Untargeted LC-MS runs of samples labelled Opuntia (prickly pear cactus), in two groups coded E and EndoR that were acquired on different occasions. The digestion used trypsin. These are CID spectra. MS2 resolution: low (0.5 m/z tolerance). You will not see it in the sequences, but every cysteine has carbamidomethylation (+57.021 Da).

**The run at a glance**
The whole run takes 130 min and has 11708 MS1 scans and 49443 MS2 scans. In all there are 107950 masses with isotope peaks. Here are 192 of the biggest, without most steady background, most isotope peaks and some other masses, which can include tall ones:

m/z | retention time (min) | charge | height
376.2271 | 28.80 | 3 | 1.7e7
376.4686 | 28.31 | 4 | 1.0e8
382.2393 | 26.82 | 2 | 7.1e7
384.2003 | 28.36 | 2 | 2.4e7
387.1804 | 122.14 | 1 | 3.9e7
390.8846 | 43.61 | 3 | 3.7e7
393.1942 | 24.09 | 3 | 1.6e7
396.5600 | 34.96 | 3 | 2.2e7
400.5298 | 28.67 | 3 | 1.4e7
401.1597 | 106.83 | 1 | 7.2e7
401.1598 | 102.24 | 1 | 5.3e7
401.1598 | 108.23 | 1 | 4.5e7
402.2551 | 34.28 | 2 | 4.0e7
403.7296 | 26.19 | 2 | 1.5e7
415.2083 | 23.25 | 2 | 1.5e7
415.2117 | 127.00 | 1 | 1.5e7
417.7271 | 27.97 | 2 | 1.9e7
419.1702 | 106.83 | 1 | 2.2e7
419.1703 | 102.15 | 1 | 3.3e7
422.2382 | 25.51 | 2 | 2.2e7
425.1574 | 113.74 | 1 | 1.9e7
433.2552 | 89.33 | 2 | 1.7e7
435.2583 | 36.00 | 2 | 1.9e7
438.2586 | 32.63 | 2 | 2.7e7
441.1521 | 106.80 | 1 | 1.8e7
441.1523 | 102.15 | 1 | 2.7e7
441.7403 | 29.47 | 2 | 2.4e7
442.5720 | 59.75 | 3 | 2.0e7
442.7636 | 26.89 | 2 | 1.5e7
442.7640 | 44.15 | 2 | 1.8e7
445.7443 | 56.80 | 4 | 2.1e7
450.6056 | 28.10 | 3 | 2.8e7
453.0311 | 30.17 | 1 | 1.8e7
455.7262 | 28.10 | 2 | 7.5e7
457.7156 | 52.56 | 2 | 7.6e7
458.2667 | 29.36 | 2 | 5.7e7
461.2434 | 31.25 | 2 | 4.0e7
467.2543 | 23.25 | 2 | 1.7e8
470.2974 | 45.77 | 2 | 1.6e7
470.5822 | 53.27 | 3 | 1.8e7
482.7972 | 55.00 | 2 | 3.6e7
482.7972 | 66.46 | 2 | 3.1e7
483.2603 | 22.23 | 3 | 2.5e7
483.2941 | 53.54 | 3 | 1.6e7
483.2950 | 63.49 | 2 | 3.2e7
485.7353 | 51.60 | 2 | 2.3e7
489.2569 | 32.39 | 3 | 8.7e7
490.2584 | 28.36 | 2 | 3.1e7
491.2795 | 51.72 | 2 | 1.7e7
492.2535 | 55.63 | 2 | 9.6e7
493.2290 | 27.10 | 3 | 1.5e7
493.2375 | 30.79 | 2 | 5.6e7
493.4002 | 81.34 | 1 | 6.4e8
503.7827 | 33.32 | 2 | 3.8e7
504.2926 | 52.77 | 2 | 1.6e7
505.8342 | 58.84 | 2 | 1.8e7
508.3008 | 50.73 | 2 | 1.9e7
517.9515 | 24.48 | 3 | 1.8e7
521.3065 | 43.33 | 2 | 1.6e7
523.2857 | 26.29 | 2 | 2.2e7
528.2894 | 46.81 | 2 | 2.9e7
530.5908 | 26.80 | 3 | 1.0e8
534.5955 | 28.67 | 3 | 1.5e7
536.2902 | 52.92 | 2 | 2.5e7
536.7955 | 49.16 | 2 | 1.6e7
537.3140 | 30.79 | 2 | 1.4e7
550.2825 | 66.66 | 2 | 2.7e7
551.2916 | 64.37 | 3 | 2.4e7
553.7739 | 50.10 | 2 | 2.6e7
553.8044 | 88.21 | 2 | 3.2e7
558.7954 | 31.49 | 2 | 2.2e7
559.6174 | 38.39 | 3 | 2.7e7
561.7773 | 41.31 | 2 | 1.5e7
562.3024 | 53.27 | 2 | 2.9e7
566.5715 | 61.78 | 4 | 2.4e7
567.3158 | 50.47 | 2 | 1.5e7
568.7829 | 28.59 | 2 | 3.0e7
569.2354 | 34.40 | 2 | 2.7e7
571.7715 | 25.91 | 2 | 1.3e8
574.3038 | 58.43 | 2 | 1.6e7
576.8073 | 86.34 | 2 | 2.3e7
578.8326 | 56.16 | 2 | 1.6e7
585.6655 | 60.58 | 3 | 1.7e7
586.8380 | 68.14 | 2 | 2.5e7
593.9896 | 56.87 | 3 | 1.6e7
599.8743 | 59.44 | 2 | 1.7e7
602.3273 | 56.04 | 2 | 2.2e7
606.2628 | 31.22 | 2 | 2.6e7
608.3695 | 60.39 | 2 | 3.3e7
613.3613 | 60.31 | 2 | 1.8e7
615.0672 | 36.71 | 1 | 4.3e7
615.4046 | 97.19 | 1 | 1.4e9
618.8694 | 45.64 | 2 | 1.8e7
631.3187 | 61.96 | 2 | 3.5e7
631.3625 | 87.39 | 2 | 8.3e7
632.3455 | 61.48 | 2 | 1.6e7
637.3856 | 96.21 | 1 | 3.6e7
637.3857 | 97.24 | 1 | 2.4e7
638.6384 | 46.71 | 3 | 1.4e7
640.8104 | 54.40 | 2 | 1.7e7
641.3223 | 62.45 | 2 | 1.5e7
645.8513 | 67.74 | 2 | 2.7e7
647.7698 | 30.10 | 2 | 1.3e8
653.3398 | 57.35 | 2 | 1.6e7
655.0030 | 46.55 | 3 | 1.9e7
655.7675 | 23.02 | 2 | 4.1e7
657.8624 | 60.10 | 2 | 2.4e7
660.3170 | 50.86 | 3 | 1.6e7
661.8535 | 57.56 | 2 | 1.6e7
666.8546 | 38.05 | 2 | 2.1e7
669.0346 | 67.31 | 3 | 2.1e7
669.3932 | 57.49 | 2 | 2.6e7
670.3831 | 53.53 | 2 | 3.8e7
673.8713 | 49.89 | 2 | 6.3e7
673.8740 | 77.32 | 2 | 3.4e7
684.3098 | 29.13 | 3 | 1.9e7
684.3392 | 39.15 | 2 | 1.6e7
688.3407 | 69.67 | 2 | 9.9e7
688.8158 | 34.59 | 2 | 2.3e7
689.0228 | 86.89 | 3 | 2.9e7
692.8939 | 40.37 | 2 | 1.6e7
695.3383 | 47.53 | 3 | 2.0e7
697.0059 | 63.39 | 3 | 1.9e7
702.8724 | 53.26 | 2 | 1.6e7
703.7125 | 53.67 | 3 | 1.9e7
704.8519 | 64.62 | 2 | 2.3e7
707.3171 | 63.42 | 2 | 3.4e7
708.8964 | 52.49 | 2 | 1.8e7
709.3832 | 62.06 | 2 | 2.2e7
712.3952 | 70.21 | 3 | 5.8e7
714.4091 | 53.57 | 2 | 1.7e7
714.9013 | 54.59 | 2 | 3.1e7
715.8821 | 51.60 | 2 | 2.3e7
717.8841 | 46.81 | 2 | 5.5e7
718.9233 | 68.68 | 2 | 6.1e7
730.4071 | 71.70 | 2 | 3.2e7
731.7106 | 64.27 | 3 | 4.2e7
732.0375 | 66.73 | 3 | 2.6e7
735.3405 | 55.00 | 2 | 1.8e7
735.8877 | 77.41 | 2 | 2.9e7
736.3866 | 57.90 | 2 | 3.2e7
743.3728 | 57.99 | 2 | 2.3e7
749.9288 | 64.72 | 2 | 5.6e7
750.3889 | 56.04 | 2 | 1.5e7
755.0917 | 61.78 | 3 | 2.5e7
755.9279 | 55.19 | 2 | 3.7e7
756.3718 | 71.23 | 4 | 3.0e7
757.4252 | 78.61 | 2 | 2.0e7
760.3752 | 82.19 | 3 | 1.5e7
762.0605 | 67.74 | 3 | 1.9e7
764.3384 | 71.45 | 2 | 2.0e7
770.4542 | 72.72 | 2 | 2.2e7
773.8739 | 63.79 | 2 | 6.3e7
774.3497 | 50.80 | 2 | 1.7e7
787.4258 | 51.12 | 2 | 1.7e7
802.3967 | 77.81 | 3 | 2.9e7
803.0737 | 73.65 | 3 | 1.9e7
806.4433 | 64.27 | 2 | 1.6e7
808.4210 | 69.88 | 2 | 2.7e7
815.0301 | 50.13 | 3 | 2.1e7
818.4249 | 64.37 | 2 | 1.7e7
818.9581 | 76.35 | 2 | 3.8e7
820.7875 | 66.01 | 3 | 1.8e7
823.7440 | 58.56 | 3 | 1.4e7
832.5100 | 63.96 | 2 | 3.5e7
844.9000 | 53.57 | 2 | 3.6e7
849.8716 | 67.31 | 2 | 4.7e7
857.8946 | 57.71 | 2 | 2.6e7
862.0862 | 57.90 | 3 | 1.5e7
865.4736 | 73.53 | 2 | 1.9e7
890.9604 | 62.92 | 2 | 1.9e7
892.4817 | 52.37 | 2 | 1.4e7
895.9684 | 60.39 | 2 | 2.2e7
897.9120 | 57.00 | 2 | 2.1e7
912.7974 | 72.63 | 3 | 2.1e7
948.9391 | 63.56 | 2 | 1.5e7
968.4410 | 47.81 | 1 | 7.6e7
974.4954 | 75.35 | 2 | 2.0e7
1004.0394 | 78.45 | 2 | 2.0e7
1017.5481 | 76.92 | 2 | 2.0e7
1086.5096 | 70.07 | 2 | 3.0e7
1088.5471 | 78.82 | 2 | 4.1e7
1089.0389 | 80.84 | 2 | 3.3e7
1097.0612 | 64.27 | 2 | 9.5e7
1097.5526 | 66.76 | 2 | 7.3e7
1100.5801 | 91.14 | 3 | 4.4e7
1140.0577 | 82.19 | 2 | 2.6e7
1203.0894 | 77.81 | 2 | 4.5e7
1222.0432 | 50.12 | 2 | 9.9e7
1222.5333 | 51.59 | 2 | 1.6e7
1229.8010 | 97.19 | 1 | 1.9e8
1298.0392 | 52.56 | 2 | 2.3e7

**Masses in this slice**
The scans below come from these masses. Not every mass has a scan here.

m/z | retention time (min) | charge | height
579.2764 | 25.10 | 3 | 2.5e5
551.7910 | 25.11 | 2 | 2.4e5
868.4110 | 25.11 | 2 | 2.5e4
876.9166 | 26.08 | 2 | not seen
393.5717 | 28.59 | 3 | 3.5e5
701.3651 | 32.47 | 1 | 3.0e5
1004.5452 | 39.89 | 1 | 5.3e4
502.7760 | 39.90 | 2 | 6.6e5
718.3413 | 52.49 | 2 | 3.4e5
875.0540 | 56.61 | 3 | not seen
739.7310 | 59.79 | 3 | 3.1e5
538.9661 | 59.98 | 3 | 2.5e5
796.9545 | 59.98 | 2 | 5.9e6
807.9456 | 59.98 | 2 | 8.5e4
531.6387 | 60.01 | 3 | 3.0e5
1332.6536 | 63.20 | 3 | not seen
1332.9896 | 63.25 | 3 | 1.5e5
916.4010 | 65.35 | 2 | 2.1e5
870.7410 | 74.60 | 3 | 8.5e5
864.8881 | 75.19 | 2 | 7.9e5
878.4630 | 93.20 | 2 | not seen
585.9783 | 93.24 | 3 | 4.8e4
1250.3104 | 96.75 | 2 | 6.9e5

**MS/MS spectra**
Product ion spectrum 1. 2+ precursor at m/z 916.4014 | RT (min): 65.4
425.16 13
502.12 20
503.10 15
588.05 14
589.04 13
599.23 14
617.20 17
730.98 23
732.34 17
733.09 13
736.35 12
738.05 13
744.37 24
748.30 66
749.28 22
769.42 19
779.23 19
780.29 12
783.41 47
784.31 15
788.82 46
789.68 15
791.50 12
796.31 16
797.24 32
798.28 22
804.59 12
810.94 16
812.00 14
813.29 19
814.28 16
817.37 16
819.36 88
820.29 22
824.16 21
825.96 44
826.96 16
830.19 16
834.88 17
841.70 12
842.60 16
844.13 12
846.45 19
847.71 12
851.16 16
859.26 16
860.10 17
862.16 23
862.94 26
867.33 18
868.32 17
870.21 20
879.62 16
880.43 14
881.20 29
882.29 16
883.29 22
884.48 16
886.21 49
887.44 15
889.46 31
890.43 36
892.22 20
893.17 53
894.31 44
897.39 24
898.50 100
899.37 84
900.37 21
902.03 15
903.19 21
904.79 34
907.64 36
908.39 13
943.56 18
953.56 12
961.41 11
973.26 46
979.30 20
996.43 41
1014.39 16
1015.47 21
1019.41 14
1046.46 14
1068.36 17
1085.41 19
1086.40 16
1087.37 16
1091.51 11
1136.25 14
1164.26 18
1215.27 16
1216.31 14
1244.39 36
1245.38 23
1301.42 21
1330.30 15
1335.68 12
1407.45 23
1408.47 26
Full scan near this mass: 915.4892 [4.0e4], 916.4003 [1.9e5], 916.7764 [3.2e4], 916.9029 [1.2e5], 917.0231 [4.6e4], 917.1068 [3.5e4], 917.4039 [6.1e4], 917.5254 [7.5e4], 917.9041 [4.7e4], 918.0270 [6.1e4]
Top hit: [Gln->pyro-Glu]-QKFDDEIRNDYWGY
Confidence in the match: 99%
Matched peaks: 425.16 [y3], 502.12 [b4], 588.05 [y4], 599.23 [b5-18 or y9-18(2+)], 617.20 [b5], 797.24 [b12(2+) or y12(2+)], 825.96 [b13(2+)], 859.26 [b7], 907.64 [p-18(2+)], 973.26 [y7], 1015.47 [b8], 1215.27 [y9], 1216.31 [y9+i], 1244.39 [b10], 1245.38 [b10+i], 1330.30 [y10], 1407.45 [b11]

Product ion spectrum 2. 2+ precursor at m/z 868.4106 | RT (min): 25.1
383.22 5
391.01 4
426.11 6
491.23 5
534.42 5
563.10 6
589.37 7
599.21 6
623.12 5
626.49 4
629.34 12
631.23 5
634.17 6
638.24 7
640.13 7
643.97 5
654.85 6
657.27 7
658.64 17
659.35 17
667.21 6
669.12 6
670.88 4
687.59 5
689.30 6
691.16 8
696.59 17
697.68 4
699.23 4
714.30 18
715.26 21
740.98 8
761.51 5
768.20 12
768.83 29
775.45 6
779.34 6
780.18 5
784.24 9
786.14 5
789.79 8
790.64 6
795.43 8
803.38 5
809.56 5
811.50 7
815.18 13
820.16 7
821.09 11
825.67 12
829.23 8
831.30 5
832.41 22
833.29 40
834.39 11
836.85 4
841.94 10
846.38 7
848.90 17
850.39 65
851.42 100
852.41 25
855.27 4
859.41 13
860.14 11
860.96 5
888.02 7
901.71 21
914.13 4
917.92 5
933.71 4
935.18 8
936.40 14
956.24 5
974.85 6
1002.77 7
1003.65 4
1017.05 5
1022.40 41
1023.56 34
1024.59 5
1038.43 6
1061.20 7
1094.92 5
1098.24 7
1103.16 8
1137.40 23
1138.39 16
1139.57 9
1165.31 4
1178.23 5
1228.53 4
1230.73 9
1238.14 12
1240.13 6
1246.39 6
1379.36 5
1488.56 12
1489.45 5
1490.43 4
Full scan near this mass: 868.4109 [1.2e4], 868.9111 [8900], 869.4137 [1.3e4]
Top hit: AEGVNKN[Deamidated]SAPEFQDTK
Confidence in the match: 98%
Matched peaks: 491.23 [y4], 599.21 [b6], 638.24 [y5], 714.30 [b7], 768.83 [y14(2+)], 784.24 [b8-17], 833.29 [y15(2+)], 846.38 [y7-18], 855.27 [b9-17], 859.41 [p-18(2+)], 860.14 [p-17(2+)], 1022.40 [y9], 1023.56 [y9+i], 1137.40 [y10], 1138.39 [y10+i], 1228.53 [b12-17], 1488.56 [b14], 1489.45 [b14+i]

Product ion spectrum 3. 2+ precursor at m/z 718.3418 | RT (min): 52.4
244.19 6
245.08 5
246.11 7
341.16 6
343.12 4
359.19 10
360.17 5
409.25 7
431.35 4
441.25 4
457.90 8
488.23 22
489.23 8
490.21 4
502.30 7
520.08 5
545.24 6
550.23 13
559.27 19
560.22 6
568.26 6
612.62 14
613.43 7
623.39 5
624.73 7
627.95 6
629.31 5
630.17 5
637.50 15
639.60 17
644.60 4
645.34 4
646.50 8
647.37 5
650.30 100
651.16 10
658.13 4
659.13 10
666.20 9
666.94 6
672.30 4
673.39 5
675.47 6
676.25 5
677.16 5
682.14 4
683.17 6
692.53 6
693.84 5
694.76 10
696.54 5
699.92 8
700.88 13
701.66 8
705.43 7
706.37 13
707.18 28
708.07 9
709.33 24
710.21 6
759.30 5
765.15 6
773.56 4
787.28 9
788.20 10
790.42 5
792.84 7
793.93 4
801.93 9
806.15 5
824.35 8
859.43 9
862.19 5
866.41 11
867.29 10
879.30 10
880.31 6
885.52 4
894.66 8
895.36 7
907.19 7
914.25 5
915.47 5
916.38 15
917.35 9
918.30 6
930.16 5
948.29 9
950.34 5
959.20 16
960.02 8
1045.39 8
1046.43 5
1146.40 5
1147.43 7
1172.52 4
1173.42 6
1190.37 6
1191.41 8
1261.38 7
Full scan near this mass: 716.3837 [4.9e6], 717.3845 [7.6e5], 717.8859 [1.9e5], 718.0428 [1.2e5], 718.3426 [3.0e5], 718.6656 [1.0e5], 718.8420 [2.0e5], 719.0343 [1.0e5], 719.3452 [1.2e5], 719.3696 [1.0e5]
Top hit: ASMTEEDLAELAR
Confidence in the match: 90%
Matched peaks: 246.11 [y2], 341.16 [y3-18], 359.19 [y3], 488.23 [y4], 489.23 [y4+i], 520.08 [b5], 559.27 [y5], 560.22 [y5+i], 639.60 [y11(2+)], 672.30 [y6], 709.33 [p-18(2+)], 787.28 [y7], 916.38 [y8], 917.35 [y8+i], 948.29 [b9], 1045.39 [y9], 1046.43 [y9+i], 1172.52 [b11-18]

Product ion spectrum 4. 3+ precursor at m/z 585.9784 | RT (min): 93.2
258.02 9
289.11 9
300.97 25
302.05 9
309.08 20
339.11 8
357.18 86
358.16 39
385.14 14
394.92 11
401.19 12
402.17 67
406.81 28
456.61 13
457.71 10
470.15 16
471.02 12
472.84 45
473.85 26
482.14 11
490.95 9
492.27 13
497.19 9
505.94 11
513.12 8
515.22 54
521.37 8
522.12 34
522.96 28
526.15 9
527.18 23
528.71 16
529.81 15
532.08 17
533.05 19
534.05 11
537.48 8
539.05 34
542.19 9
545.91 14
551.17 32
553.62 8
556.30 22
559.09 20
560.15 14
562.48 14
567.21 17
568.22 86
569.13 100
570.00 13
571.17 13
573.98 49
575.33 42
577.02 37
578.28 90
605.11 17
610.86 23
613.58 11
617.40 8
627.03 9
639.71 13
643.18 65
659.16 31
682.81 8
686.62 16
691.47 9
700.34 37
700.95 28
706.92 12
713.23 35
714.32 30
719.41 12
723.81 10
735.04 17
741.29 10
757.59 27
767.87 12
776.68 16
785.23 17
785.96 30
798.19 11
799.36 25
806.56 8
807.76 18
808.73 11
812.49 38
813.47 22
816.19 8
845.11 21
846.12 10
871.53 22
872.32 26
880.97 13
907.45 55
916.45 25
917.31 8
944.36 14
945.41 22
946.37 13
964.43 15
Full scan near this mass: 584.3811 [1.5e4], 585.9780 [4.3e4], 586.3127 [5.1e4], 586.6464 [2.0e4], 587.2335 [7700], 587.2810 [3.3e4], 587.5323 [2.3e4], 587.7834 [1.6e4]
Top hit: DADMVIEAVVENIPLK
Confidence in the match: 90%
Matched peaks: 339.11 [y3-18], 357.18 [y3], 470.15 [y4], 472.84 [b9(2+)], 513.12 [b10-18(2+)], 522.12 [b10(2+)], 532.08 [b5], 556.30 [y10(2+)], 700.34 [b13(2+)], 713.23 [y6], 812.49 [y7], 813.47 [y7+i], 944.36 [b9]

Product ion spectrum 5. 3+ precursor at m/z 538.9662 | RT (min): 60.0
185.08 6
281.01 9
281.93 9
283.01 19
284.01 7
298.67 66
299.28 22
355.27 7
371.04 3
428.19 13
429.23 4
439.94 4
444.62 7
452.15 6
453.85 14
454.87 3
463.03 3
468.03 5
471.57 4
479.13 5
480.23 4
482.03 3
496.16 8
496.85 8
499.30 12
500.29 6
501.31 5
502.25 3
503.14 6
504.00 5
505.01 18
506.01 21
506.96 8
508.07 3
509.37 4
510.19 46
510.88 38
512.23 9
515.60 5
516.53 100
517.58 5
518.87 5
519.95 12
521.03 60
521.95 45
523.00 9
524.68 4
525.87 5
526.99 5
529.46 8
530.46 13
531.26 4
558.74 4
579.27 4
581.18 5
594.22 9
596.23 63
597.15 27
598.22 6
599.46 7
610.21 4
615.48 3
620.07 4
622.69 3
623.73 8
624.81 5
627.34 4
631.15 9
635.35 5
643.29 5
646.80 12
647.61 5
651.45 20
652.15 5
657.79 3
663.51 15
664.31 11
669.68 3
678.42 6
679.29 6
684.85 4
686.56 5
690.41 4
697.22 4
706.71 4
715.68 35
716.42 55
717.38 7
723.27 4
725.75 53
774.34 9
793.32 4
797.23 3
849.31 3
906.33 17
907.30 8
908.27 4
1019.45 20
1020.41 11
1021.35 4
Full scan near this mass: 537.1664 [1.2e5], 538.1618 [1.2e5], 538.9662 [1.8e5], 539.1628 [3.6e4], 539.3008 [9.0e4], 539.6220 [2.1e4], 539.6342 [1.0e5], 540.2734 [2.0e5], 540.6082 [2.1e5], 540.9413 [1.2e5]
Top hit: ALEGSDVVIIPAGVPR + a sodium ion in place of a proton (+21.982 Da) (site open)
Confidence in the match: 90%
Matched peaks: 185.08 [b2], 298.67 [y6(2+)], 428.19 [y4], 429.23 [y4+i], 453.85 [b9(2+)], 499.30 [y5], 510.19 [b10(2+)], 510.88 [y10(2+)], 594.22 [b12(2+)], 596.23 [y6], 597.15 [y6+i], 651.45 [y13(2+)], 663.51 [b14-18(2+)], 715.68 [y14(2+)], 793.32 [b8], 906.33 [b9], 907.30 [b9+i], 1019.45 [b10], 1020.41 [b10+i]

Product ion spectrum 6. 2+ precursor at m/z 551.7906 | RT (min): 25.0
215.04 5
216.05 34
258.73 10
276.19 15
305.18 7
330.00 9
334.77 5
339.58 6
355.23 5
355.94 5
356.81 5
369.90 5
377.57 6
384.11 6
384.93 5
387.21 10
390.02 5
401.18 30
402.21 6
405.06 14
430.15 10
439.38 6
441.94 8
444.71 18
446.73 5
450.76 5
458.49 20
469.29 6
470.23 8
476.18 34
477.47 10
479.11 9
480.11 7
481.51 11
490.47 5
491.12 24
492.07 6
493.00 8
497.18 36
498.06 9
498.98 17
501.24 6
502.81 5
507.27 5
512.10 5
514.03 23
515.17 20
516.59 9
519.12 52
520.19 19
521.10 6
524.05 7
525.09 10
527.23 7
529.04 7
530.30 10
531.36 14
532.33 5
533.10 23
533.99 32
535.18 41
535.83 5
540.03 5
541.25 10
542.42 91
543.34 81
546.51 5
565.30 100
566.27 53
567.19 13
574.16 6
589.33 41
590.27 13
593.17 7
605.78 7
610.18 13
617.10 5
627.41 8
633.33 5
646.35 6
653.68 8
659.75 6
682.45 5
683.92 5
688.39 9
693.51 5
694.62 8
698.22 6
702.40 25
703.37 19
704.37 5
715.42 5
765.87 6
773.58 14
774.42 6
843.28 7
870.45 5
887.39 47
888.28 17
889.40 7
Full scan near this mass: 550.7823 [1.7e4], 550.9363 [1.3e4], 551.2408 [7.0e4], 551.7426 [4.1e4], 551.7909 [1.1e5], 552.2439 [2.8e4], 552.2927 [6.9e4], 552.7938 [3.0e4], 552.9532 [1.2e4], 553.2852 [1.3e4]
Top hit: TNNAILAEEK
Confidence in the match: 99%
Matched peaks: 216.05 [b2], 276.19 [y2], 330.00 [b3], 384.11 [b4-17], 387.21 [y3-18 or y7(2+)], 401.18 [b4], 402.21 [b4+i], 405.06 [y3], 476.18 [y4], 497.18 [b5-17], 498.06 [b5-17+i], 542.42 [p-18(2+)], 589.33 [y5], 590.27 [y5+i], 627.41 [b6], 702.40 [y6], 870.45 [y8-17], 887.39 [y8], 888.28 [y8+i]

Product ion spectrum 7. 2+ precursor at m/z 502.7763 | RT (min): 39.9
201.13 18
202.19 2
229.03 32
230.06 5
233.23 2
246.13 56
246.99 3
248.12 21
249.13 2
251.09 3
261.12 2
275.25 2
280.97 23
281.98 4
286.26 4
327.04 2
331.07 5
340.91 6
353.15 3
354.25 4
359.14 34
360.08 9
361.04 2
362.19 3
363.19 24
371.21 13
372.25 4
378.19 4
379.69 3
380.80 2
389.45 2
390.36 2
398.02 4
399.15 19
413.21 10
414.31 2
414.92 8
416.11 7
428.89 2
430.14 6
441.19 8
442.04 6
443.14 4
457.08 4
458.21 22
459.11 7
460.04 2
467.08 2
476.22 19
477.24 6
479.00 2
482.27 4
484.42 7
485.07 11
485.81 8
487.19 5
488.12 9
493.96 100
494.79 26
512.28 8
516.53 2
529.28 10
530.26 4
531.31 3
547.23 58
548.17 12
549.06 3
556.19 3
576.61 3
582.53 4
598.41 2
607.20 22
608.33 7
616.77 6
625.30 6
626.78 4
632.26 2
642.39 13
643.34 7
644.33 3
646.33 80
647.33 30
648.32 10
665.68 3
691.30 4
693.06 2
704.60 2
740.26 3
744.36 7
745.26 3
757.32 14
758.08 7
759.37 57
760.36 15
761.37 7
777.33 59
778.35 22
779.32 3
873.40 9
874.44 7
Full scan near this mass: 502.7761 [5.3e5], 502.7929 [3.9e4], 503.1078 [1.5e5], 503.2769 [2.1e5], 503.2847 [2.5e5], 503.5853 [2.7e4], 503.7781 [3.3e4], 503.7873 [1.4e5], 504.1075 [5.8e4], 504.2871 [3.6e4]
Top hit: MNIVAIDTK
Confidence in the match: 99%
Matched peaks: 229.03 [b2-17], 246.13 [b2], 248.12 [y2], 359.14 [b3], 360.08 [b3+i], 363.19 [y3], 441.19 [b4-17], 458.21 [b4], 476.22 [y4], 477.24 [y4+i], 493.96 [p-18(2+)], 512.28 [b5-17], 529.28 [b5], 547.23 [y5], 548.17 [y5+i], 625.30 [b6-17], 642.39 [b6], 646.33 [y6], 647.33 [y6+i], 757.32 [b7], 759.37 [y7], 760.36 [y7+i], 873.40 [y8]

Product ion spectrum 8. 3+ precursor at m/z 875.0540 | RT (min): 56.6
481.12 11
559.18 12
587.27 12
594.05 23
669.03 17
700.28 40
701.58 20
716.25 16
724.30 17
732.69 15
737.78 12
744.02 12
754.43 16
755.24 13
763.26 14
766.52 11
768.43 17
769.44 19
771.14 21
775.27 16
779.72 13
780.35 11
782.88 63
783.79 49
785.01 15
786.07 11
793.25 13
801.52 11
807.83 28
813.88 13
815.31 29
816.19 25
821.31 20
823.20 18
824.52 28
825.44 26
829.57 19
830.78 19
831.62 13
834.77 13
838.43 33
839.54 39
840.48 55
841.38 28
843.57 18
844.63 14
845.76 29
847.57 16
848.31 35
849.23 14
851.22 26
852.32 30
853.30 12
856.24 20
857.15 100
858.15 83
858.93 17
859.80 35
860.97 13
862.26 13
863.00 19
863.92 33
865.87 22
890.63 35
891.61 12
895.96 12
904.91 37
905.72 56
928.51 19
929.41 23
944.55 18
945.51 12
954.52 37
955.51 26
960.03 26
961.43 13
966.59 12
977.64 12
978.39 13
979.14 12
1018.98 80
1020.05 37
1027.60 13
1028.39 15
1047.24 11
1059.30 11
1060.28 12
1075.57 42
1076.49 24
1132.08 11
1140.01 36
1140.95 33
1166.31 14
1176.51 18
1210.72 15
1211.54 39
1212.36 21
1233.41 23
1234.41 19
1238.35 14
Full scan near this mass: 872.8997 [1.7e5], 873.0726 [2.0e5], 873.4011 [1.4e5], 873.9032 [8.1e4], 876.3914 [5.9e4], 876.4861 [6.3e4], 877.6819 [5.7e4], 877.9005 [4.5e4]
Top hit: AMAAEIEVEDGPNDEGEMFMRPGK
Confidence in the match: 90%
Matched peaks: 587.27 [b6], 716.25 [b7], 782.88 [y14(2+)], 840.48 [y15(2+)], 904.91 [y16(2+)], 944.55 [b9], 945.51 [b9+i], 954.52 [y17(2+)], 1075.57 [y19(2+)], 1140.01 [y20(2+)], 1210.72 [b22(2+)], 1211.54 [y22(2+)]

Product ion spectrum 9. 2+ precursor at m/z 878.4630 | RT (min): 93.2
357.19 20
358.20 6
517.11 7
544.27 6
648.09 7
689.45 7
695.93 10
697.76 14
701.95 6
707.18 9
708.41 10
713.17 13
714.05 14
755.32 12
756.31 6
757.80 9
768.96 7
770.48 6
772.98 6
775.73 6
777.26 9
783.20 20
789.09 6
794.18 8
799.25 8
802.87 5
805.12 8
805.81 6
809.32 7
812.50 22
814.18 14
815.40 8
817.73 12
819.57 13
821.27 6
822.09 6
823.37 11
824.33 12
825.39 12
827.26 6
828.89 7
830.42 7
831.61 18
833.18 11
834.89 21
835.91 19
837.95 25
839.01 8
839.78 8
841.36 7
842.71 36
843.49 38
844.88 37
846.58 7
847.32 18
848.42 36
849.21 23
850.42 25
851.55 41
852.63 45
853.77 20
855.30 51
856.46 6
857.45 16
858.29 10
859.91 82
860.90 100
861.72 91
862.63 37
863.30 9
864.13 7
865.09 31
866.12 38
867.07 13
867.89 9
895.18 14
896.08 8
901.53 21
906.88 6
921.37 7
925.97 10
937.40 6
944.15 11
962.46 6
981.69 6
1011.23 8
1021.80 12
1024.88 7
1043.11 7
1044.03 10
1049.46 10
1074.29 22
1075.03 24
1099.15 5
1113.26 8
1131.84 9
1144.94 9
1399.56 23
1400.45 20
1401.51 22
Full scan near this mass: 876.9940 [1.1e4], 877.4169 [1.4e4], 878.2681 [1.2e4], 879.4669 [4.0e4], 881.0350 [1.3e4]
The same neutral mass as scan 4, in a different charge state and at about the same time. The peaks in common include scan 4's y3, y6 and y7.
Top hit: DADMVIEAVVENIPLK
Confidence in the match: 80%
Matched peaks: 357.19 [y3], 358.20 [y3+i], 713.17 [y6], 812.50 [y7], 827.26 [b8-18], 1399.56 [b13], 1400.45 [b13+i]

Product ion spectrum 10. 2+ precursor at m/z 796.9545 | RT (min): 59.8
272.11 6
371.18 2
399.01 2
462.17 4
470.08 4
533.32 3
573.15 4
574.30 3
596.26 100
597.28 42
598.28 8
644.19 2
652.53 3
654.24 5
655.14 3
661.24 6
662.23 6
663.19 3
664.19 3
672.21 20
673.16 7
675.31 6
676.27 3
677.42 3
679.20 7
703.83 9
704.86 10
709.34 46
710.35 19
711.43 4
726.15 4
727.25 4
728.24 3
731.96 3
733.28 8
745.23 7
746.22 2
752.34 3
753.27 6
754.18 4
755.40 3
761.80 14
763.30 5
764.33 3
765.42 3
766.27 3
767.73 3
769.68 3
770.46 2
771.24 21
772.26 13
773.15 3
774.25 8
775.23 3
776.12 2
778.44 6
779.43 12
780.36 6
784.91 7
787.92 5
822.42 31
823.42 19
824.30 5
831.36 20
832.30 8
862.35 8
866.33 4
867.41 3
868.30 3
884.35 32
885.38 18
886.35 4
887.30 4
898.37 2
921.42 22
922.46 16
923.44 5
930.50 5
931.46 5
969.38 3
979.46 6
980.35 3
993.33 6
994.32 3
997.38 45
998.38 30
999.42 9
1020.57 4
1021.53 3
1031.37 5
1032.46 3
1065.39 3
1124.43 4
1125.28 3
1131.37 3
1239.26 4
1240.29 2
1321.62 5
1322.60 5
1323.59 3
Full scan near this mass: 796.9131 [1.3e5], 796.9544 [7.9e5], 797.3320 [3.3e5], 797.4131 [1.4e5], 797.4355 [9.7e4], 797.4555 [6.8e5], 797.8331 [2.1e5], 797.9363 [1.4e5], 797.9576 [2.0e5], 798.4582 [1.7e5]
Relative to scan 5, this peptide measures about 21.98 Da lighter. Recurring here: that scan's y6. Shifted by that mass, divided by the ion's charge: scan 5's b8 to 771.24, b9 to 884.35, b10 to 997.38, y14(2+) to 704.86.
Top hit: ALEGSDVVIIPAGVPR
Confidence in the match: 99%
Matched peaks: 272.11 [y2], 573.15 [b6], 596.26 [y6], 597.28 [y6+i], 644.19 [a7], 654.24 [b7-18], 672.21 [b7], 673.16 [b7+i], 704.86 [y14(2+)], 709.34 [y7], 710.35 [y7+i], 753.27 [b8-18], 761.80 [y15(2+)], 771.24 [b8], 772.26 [b8+i], 822.42 [y8], 823.42 [y8+i], 866.33 [b9-18], 884.35 [b9], 885.38 [b9+i], 921.42 [y9], 922.46 [y9+i], 979.46 [b10-18], 980.35 [b10-18+i], 997.38 [b10], 998.38 [b10+i], 1020.57 [y10], 1321.62 [b14], 1322.60 [b14+i]

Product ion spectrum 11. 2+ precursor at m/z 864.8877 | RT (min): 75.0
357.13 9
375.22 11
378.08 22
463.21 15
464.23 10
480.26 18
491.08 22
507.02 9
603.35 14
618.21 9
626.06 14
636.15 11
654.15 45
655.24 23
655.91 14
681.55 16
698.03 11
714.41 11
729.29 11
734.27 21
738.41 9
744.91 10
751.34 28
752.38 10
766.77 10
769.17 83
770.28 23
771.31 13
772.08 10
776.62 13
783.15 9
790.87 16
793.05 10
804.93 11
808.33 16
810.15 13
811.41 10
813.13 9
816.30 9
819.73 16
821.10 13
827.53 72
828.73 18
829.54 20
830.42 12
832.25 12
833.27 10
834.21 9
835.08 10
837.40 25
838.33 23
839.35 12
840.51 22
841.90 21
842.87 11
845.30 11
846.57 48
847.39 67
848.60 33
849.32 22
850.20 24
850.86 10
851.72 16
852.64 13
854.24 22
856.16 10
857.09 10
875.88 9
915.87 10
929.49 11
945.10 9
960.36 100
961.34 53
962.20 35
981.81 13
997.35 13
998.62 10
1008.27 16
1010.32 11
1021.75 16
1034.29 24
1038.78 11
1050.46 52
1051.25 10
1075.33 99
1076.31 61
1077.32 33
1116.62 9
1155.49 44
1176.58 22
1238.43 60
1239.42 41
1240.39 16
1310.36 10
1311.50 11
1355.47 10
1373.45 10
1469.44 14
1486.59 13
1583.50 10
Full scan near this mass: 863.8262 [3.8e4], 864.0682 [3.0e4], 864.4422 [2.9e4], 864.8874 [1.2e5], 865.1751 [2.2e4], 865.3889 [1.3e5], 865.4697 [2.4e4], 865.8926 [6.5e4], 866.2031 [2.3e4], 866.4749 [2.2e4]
Top hit: FDDLYDPMEDLDIK
Confidence in the match: 99%
Matched peaks: 357.13 [y3-18], 375.22 [y3], 378.08 [b3], 491.08 [b4], 603.35 [y5], 636.15 [b5-18], 654.15 [b5], 655.24 [b5+i], 769.17 [b6], 770.28 [b6+i], 845.30 [y7-18], 960.36 [y8], 961.34 [y8+i], 997.35 [b8], 1075.33 [y9], 1076.31 [y9+i], 1238.43 [y10], 1239.42 [y10+i], 1469.44 [b12]

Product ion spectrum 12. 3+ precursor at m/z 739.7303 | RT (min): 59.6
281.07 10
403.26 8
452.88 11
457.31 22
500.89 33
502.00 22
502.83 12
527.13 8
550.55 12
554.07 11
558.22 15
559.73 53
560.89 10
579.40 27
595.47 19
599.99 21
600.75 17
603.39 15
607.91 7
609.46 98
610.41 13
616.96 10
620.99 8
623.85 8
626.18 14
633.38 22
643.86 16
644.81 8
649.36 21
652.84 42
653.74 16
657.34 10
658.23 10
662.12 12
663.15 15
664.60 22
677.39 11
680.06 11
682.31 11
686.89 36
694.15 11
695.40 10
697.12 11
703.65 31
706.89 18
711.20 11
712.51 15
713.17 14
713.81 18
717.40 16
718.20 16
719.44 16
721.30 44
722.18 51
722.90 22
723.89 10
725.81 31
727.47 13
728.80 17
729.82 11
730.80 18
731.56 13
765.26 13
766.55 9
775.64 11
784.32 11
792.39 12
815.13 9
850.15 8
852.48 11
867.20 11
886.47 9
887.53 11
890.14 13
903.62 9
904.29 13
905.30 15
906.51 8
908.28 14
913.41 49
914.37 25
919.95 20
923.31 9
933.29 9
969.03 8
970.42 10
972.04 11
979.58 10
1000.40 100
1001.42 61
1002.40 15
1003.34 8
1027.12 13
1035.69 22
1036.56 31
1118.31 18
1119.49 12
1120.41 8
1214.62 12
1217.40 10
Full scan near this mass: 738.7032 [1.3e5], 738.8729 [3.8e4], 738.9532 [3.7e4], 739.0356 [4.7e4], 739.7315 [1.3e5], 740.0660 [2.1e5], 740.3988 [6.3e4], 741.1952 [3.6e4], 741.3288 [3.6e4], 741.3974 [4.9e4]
Top hit: RVVTIDGYVDVSPNEEALLK
Confidence in the match: 90%
Matched peaks: 452.88 [b8(2+)], 500.89 [y9(2+)], 550.55 [y10(2+)], 559.73 [b10(2+)], 607.91 [y11(2+)], 609.46 [b11(2+)], 652.84 [b12(2+)], 657.34 [y12(2+)], 886.47 [b8-18], 887.53 [b16(2+) or b8-17], 913.41 [y8], 914.37 [y8+i], 979.58 [b18(2+)], 1000.40 [y9], 1001.42 [y9+i], 1214.62 [y11]

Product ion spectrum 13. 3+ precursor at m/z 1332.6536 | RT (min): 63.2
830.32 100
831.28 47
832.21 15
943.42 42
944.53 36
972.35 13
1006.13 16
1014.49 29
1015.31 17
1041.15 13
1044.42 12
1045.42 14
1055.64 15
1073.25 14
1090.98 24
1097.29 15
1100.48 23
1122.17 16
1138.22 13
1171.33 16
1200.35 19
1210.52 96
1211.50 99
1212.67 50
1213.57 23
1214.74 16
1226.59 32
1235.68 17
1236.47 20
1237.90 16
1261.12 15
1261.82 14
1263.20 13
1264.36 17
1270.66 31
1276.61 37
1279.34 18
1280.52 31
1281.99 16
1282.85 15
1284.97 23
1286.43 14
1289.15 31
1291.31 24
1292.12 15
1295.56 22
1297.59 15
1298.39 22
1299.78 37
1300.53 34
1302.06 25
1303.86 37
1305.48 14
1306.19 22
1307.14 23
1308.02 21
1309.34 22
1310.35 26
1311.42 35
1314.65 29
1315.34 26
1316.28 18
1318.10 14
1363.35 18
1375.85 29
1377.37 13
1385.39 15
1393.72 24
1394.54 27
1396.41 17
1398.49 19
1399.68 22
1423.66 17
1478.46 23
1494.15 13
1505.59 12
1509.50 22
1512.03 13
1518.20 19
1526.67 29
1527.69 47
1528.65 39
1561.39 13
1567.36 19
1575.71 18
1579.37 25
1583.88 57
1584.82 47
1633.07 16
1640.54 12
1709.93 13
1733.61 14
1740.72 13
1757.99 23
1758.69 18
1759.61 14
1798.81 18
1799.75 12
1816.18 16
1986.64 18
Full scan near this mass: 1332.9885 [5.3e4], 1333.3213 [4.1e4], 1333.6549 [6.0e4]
Top hit: IGPVDACKPASNDICSANN[Deamidated]GGVSAIQSTPVALPSEATLGR
Confidence in the match: 60%
Runners-up: IGPVDACKPASN[Deamidated]DICSANNGGVSAIQSTPVALPSEATLGR, 10%; IGPVDACKPASNDICSAN[Deamidated]NGGVSAIQSTPVALPSEATLGR, 10%
Too few site-determining ions to place the modification firmly.
Matched peaks (first sequence): 830.32 [y8], 831.28 [y8+i], 943.42 [y9], 1006.13 [y21(2+)], 1014.49 [y10], 1015.31 [y10+i], 1210.52 [b12 or y12], 1226.59 [b25-18(2+)], 1235.68 [b25(2+)], 1299.78 [b26(2+)], 1393.72 [y28(2+) or b28(2+)], 1494.15 [y30(2+)], 1526.67 [y15], 1527.69 [b31(2+)], 1583.88 [b32(2+)], 1740.72 [b35(2+)], 1757.99 [y35(2+)]

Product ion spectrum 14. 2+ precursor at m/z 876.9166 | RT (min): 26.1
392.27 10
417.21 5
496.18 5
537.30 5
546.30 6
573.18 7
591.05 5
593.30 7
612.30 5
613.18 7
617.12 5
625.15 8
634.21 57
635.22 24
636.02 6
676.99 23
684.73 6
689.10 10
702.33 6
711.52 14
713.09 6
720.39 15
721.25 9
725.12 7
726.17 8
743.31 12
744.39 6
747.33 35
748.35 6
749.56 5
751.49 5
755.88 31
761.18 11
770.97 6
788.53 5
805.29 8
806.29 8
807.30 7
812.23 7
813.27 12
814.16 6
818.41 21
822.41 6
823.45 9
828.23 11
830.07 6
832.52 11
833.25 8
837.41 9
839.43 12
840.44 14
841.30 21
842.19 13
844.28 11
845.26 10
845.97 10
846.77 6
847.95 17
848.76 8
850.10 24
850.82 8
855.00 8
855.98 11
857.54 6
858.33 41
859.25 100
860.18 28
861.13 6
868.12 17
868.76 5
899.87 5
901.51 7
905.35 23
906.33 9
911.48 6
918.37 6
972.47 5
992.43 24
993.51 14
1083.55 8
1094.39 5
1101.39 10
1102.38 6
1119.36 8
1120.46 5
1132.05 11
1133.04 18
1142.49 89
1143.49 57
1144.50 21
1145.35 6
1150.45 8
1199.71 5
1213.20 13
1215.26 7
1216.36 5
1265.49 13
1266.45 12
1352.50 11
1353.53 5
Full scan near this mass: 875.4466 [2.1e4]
Top hit: ELASSN[Deamidated]GTSSAINQSSAK
Confidence in the match: 98%
Matched peaks: 392.27 [y4], 634.21 [y6], 635.22 [y6+i], 676.99 [y14(2+)], 720.39 [y15(2+)], 743.31 [b8-18], 744.39 [b8-18+i], 747.33 [y7], 748.35 [y7+i], 755.88 [y16(2+)], 761.18 [b8], 818.41 [y8], 868.12 [p-18(2+)], 905.35 [y9], 906.33 [y9+i], 918.37 [b10-17], 992.43 [y10], 993.51 [y10+i], 1101.39 [b12-18], 1119.36 [b12], 1120.46 [b12+i], 1150.45 [y12], 1265.49 [y13], 1266.45 [y13+i], 1352.50 [y14], 1353.53 [y14+i]

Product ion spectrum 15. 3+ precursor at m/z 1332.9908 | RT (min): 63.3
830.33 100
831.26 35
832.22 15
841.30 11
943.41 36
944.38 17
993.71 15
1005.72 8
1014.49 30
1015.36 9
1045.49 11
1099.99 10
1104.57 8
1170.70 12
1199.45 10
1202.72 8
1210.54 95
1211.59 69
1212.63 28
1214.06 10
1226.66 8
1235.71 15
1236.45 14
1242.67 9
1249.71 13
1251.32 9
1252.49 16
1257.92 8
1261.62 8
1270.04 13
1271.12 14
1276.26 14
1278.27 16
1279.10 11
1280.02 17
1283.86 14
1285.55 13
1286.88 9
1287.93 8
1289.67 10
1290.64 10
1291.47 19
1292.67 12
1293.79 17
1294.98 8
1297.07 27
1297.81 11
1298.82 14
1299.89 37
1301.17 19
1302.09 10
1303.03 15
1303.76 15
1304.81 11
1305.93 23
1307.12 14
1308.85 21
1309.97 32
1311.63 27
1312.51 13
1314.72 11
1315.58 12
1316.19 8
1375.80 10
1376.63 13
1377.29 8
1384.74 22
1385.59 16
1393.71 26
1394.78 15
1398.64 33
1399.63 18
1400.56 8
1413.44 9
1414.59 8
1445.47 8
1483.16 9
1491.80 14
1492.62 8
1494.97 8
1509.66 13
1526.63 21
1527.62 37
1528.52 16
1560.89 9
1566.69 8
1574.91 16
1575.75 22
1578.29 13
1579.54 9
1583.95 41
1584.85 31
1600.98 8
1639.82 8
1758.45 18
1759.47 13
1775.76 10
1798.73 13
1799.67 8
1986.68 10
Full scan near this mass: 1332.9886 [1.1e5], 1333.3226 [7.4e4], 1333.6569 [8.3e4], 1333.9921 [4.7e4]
Top hit: IGPVDACKPASN[Deamidated]DICSANNGGVSAIQSTPVALPSEATLGR with an M+1 precursor
Confidence in the match: 50%
Runners-up: IGPVDACKPASNDICSANN[Deamidated]GGVSAIQSTPVALPSEATLGR with an M+1 precursor, 35%; IGPVDACKPASNDICSAN[Deamidated]NGGVSAIQSTPVALPSEATLGR with an M+1 precursor, 5%
Matched peaks (first sequence): 830.33 [y8], 831.26 [y8+i], 841.30 [b8], 943.41 [y9], 944.38 [y9+i], 1014.49 [y10], 1015.36 [y10+i], 1099.99 [b22(2+)], 1210.54 [y12], 1211.59 [y12+i], 1226.66 [b25-18(2+)], 1235.71 [b25(2+)], 1290.64 [b26-18(2+)], 1299.89 [b26(2+)], 1311.63 [y13], 1312.51 [y13+i], 1393.71 [b28(2+)], 1398.64 [y14], 1399.63 [y14+i], 1491.80 [b30(2+)], 1509.66 [y15-17], 1526.63 [y15], 1527.62 [b31(2+)], 1578.29 [y32(2+)], 1583.95 [b32(2+)], 1639.82 [y16], 1775.76 [b36(2+)]

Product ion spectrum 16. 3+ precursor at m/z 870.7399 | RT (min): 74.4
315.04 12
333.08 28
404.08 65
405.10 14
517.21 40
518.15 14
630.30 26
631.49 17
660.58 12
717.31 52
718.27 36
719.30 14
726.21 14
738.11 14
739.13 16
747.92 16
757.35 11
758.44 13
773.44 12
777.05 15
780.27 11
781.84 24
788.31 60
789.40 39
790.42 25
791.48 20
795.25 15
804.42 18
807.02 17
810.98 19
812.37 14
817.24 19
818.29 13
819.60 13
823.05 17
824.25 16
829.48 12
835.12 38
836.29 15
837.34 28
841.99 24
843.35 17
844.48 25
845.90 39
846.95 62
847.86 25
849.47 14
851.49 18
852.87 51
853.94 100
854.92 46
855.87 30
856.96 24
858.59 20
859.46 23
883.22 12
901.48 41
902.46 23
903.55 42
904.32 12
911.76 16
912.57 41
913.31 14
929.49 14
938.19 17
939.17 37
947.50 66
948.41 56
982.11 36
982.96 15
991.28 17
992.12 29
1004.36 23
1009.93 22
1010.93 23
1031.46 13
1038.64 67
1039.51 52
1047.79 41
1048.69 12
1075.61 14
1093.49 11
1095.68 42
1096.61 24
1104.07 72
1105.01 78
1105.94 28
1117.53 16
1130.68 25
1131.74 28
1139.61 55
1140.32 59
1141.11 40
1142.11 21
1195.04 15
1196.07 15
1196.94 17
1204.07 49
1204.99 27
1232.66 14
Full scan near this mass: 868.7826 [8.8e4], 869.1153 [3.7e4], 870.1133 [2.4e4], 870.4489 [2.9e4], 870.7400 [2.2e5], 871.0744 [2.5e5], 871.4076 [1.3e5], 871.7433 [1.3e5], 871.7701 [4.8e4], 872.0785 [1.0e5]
Top hit: DTLMMGADHYQTESEIASLLAEGK
Confidence in the match: 99%
Matched peaks: 315.04 [y3-18], 333.08 [y3], 404.08 [y4], 405.10 [y4+i], 517.21 [y5], 518.15 [y5+i], 630.30 [y6], 717.31 [y7], 788.31 [y8], 789.40 [y8+i], 817.24 [b8-18], 818.29 [b8-18+i], 835.12 [b8], 836.29 [b8+i], 901.48 [y9], 902.46 [y9+i], 911.76 [b16(2+)], 947.50 [b17(2+)], 1009.93 [y19(2+)], 1047.79 [b19(2+)], 1075.61 [y20(2+)], 1104.07 [b20(2+)], 1117.53 [y11], 1139.61 [b21(2+)], 1204.07 [b22(2+)], 1232.66 [b23(2+)]

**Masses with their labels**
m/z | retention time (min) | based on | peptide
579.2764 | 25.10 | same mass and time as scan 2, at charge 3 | AEGVNKN[Deamidated]SAPEFQDTK
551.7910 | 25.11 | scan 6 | TNNAILAEEK
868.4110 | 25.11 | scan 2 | AEGVNKN[Deamidated]SAPEFQDTK
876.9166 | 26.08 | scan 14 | ELASSN[Deamidated]GTSSAINQSSAK
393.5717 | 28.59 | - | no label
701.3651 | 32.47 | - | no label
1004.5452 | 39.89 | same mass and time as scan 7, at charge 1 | MNIVAIDTK
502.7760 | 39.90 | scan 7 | MNIVAIDTK
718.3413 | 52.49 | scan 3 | ASMTEEDLAELAR
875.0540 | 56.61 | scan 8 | AMAAEIEVEDGPNDEGEMFMRPGK
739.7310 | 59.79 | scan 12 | RVVTIDGYVDVSPNEEALLK
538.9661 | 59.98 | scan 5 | ALEGSDVVIIPAGVPR with a sodium ion in place of a proton (+21.982 Da) (unlocalised)
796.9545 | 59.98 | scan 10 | ALEGSDVVIIPAGVPR
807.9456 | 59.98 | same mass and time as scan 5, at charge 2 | ALEGSDVVIIPAGVPR with a sodium ion in place of a proton (+21.982 Da) (unlocalised)
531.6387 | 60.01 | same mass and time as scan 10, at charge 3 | ALEGSDVVIIPAGVPR
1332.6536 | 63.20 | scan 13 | IGPVDACKPASNDICSANN[Deamidated]GGVSAIQSTPVALPSEATLGR (uncertain)
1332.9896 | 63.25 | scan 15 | IGPVDACKPASN[Deamidated]DICSANNGGVSAIQSTPVALPSEATLGR with an M+1 precursor (uncertain)
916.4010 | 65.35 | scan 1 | [Gln->pyro-Glu]-QKFDDEIRNDYWGY
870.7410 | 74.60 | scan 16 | DTLMMGADHYQTESEIASLLAEGK
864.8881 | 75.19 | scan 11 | FDDLYDPMEDLDIK
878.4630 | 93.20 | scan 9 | DADMVIEAVVENIPLK (uncertain)
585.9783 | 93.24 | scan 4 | DADMVIEAVVENIPLK
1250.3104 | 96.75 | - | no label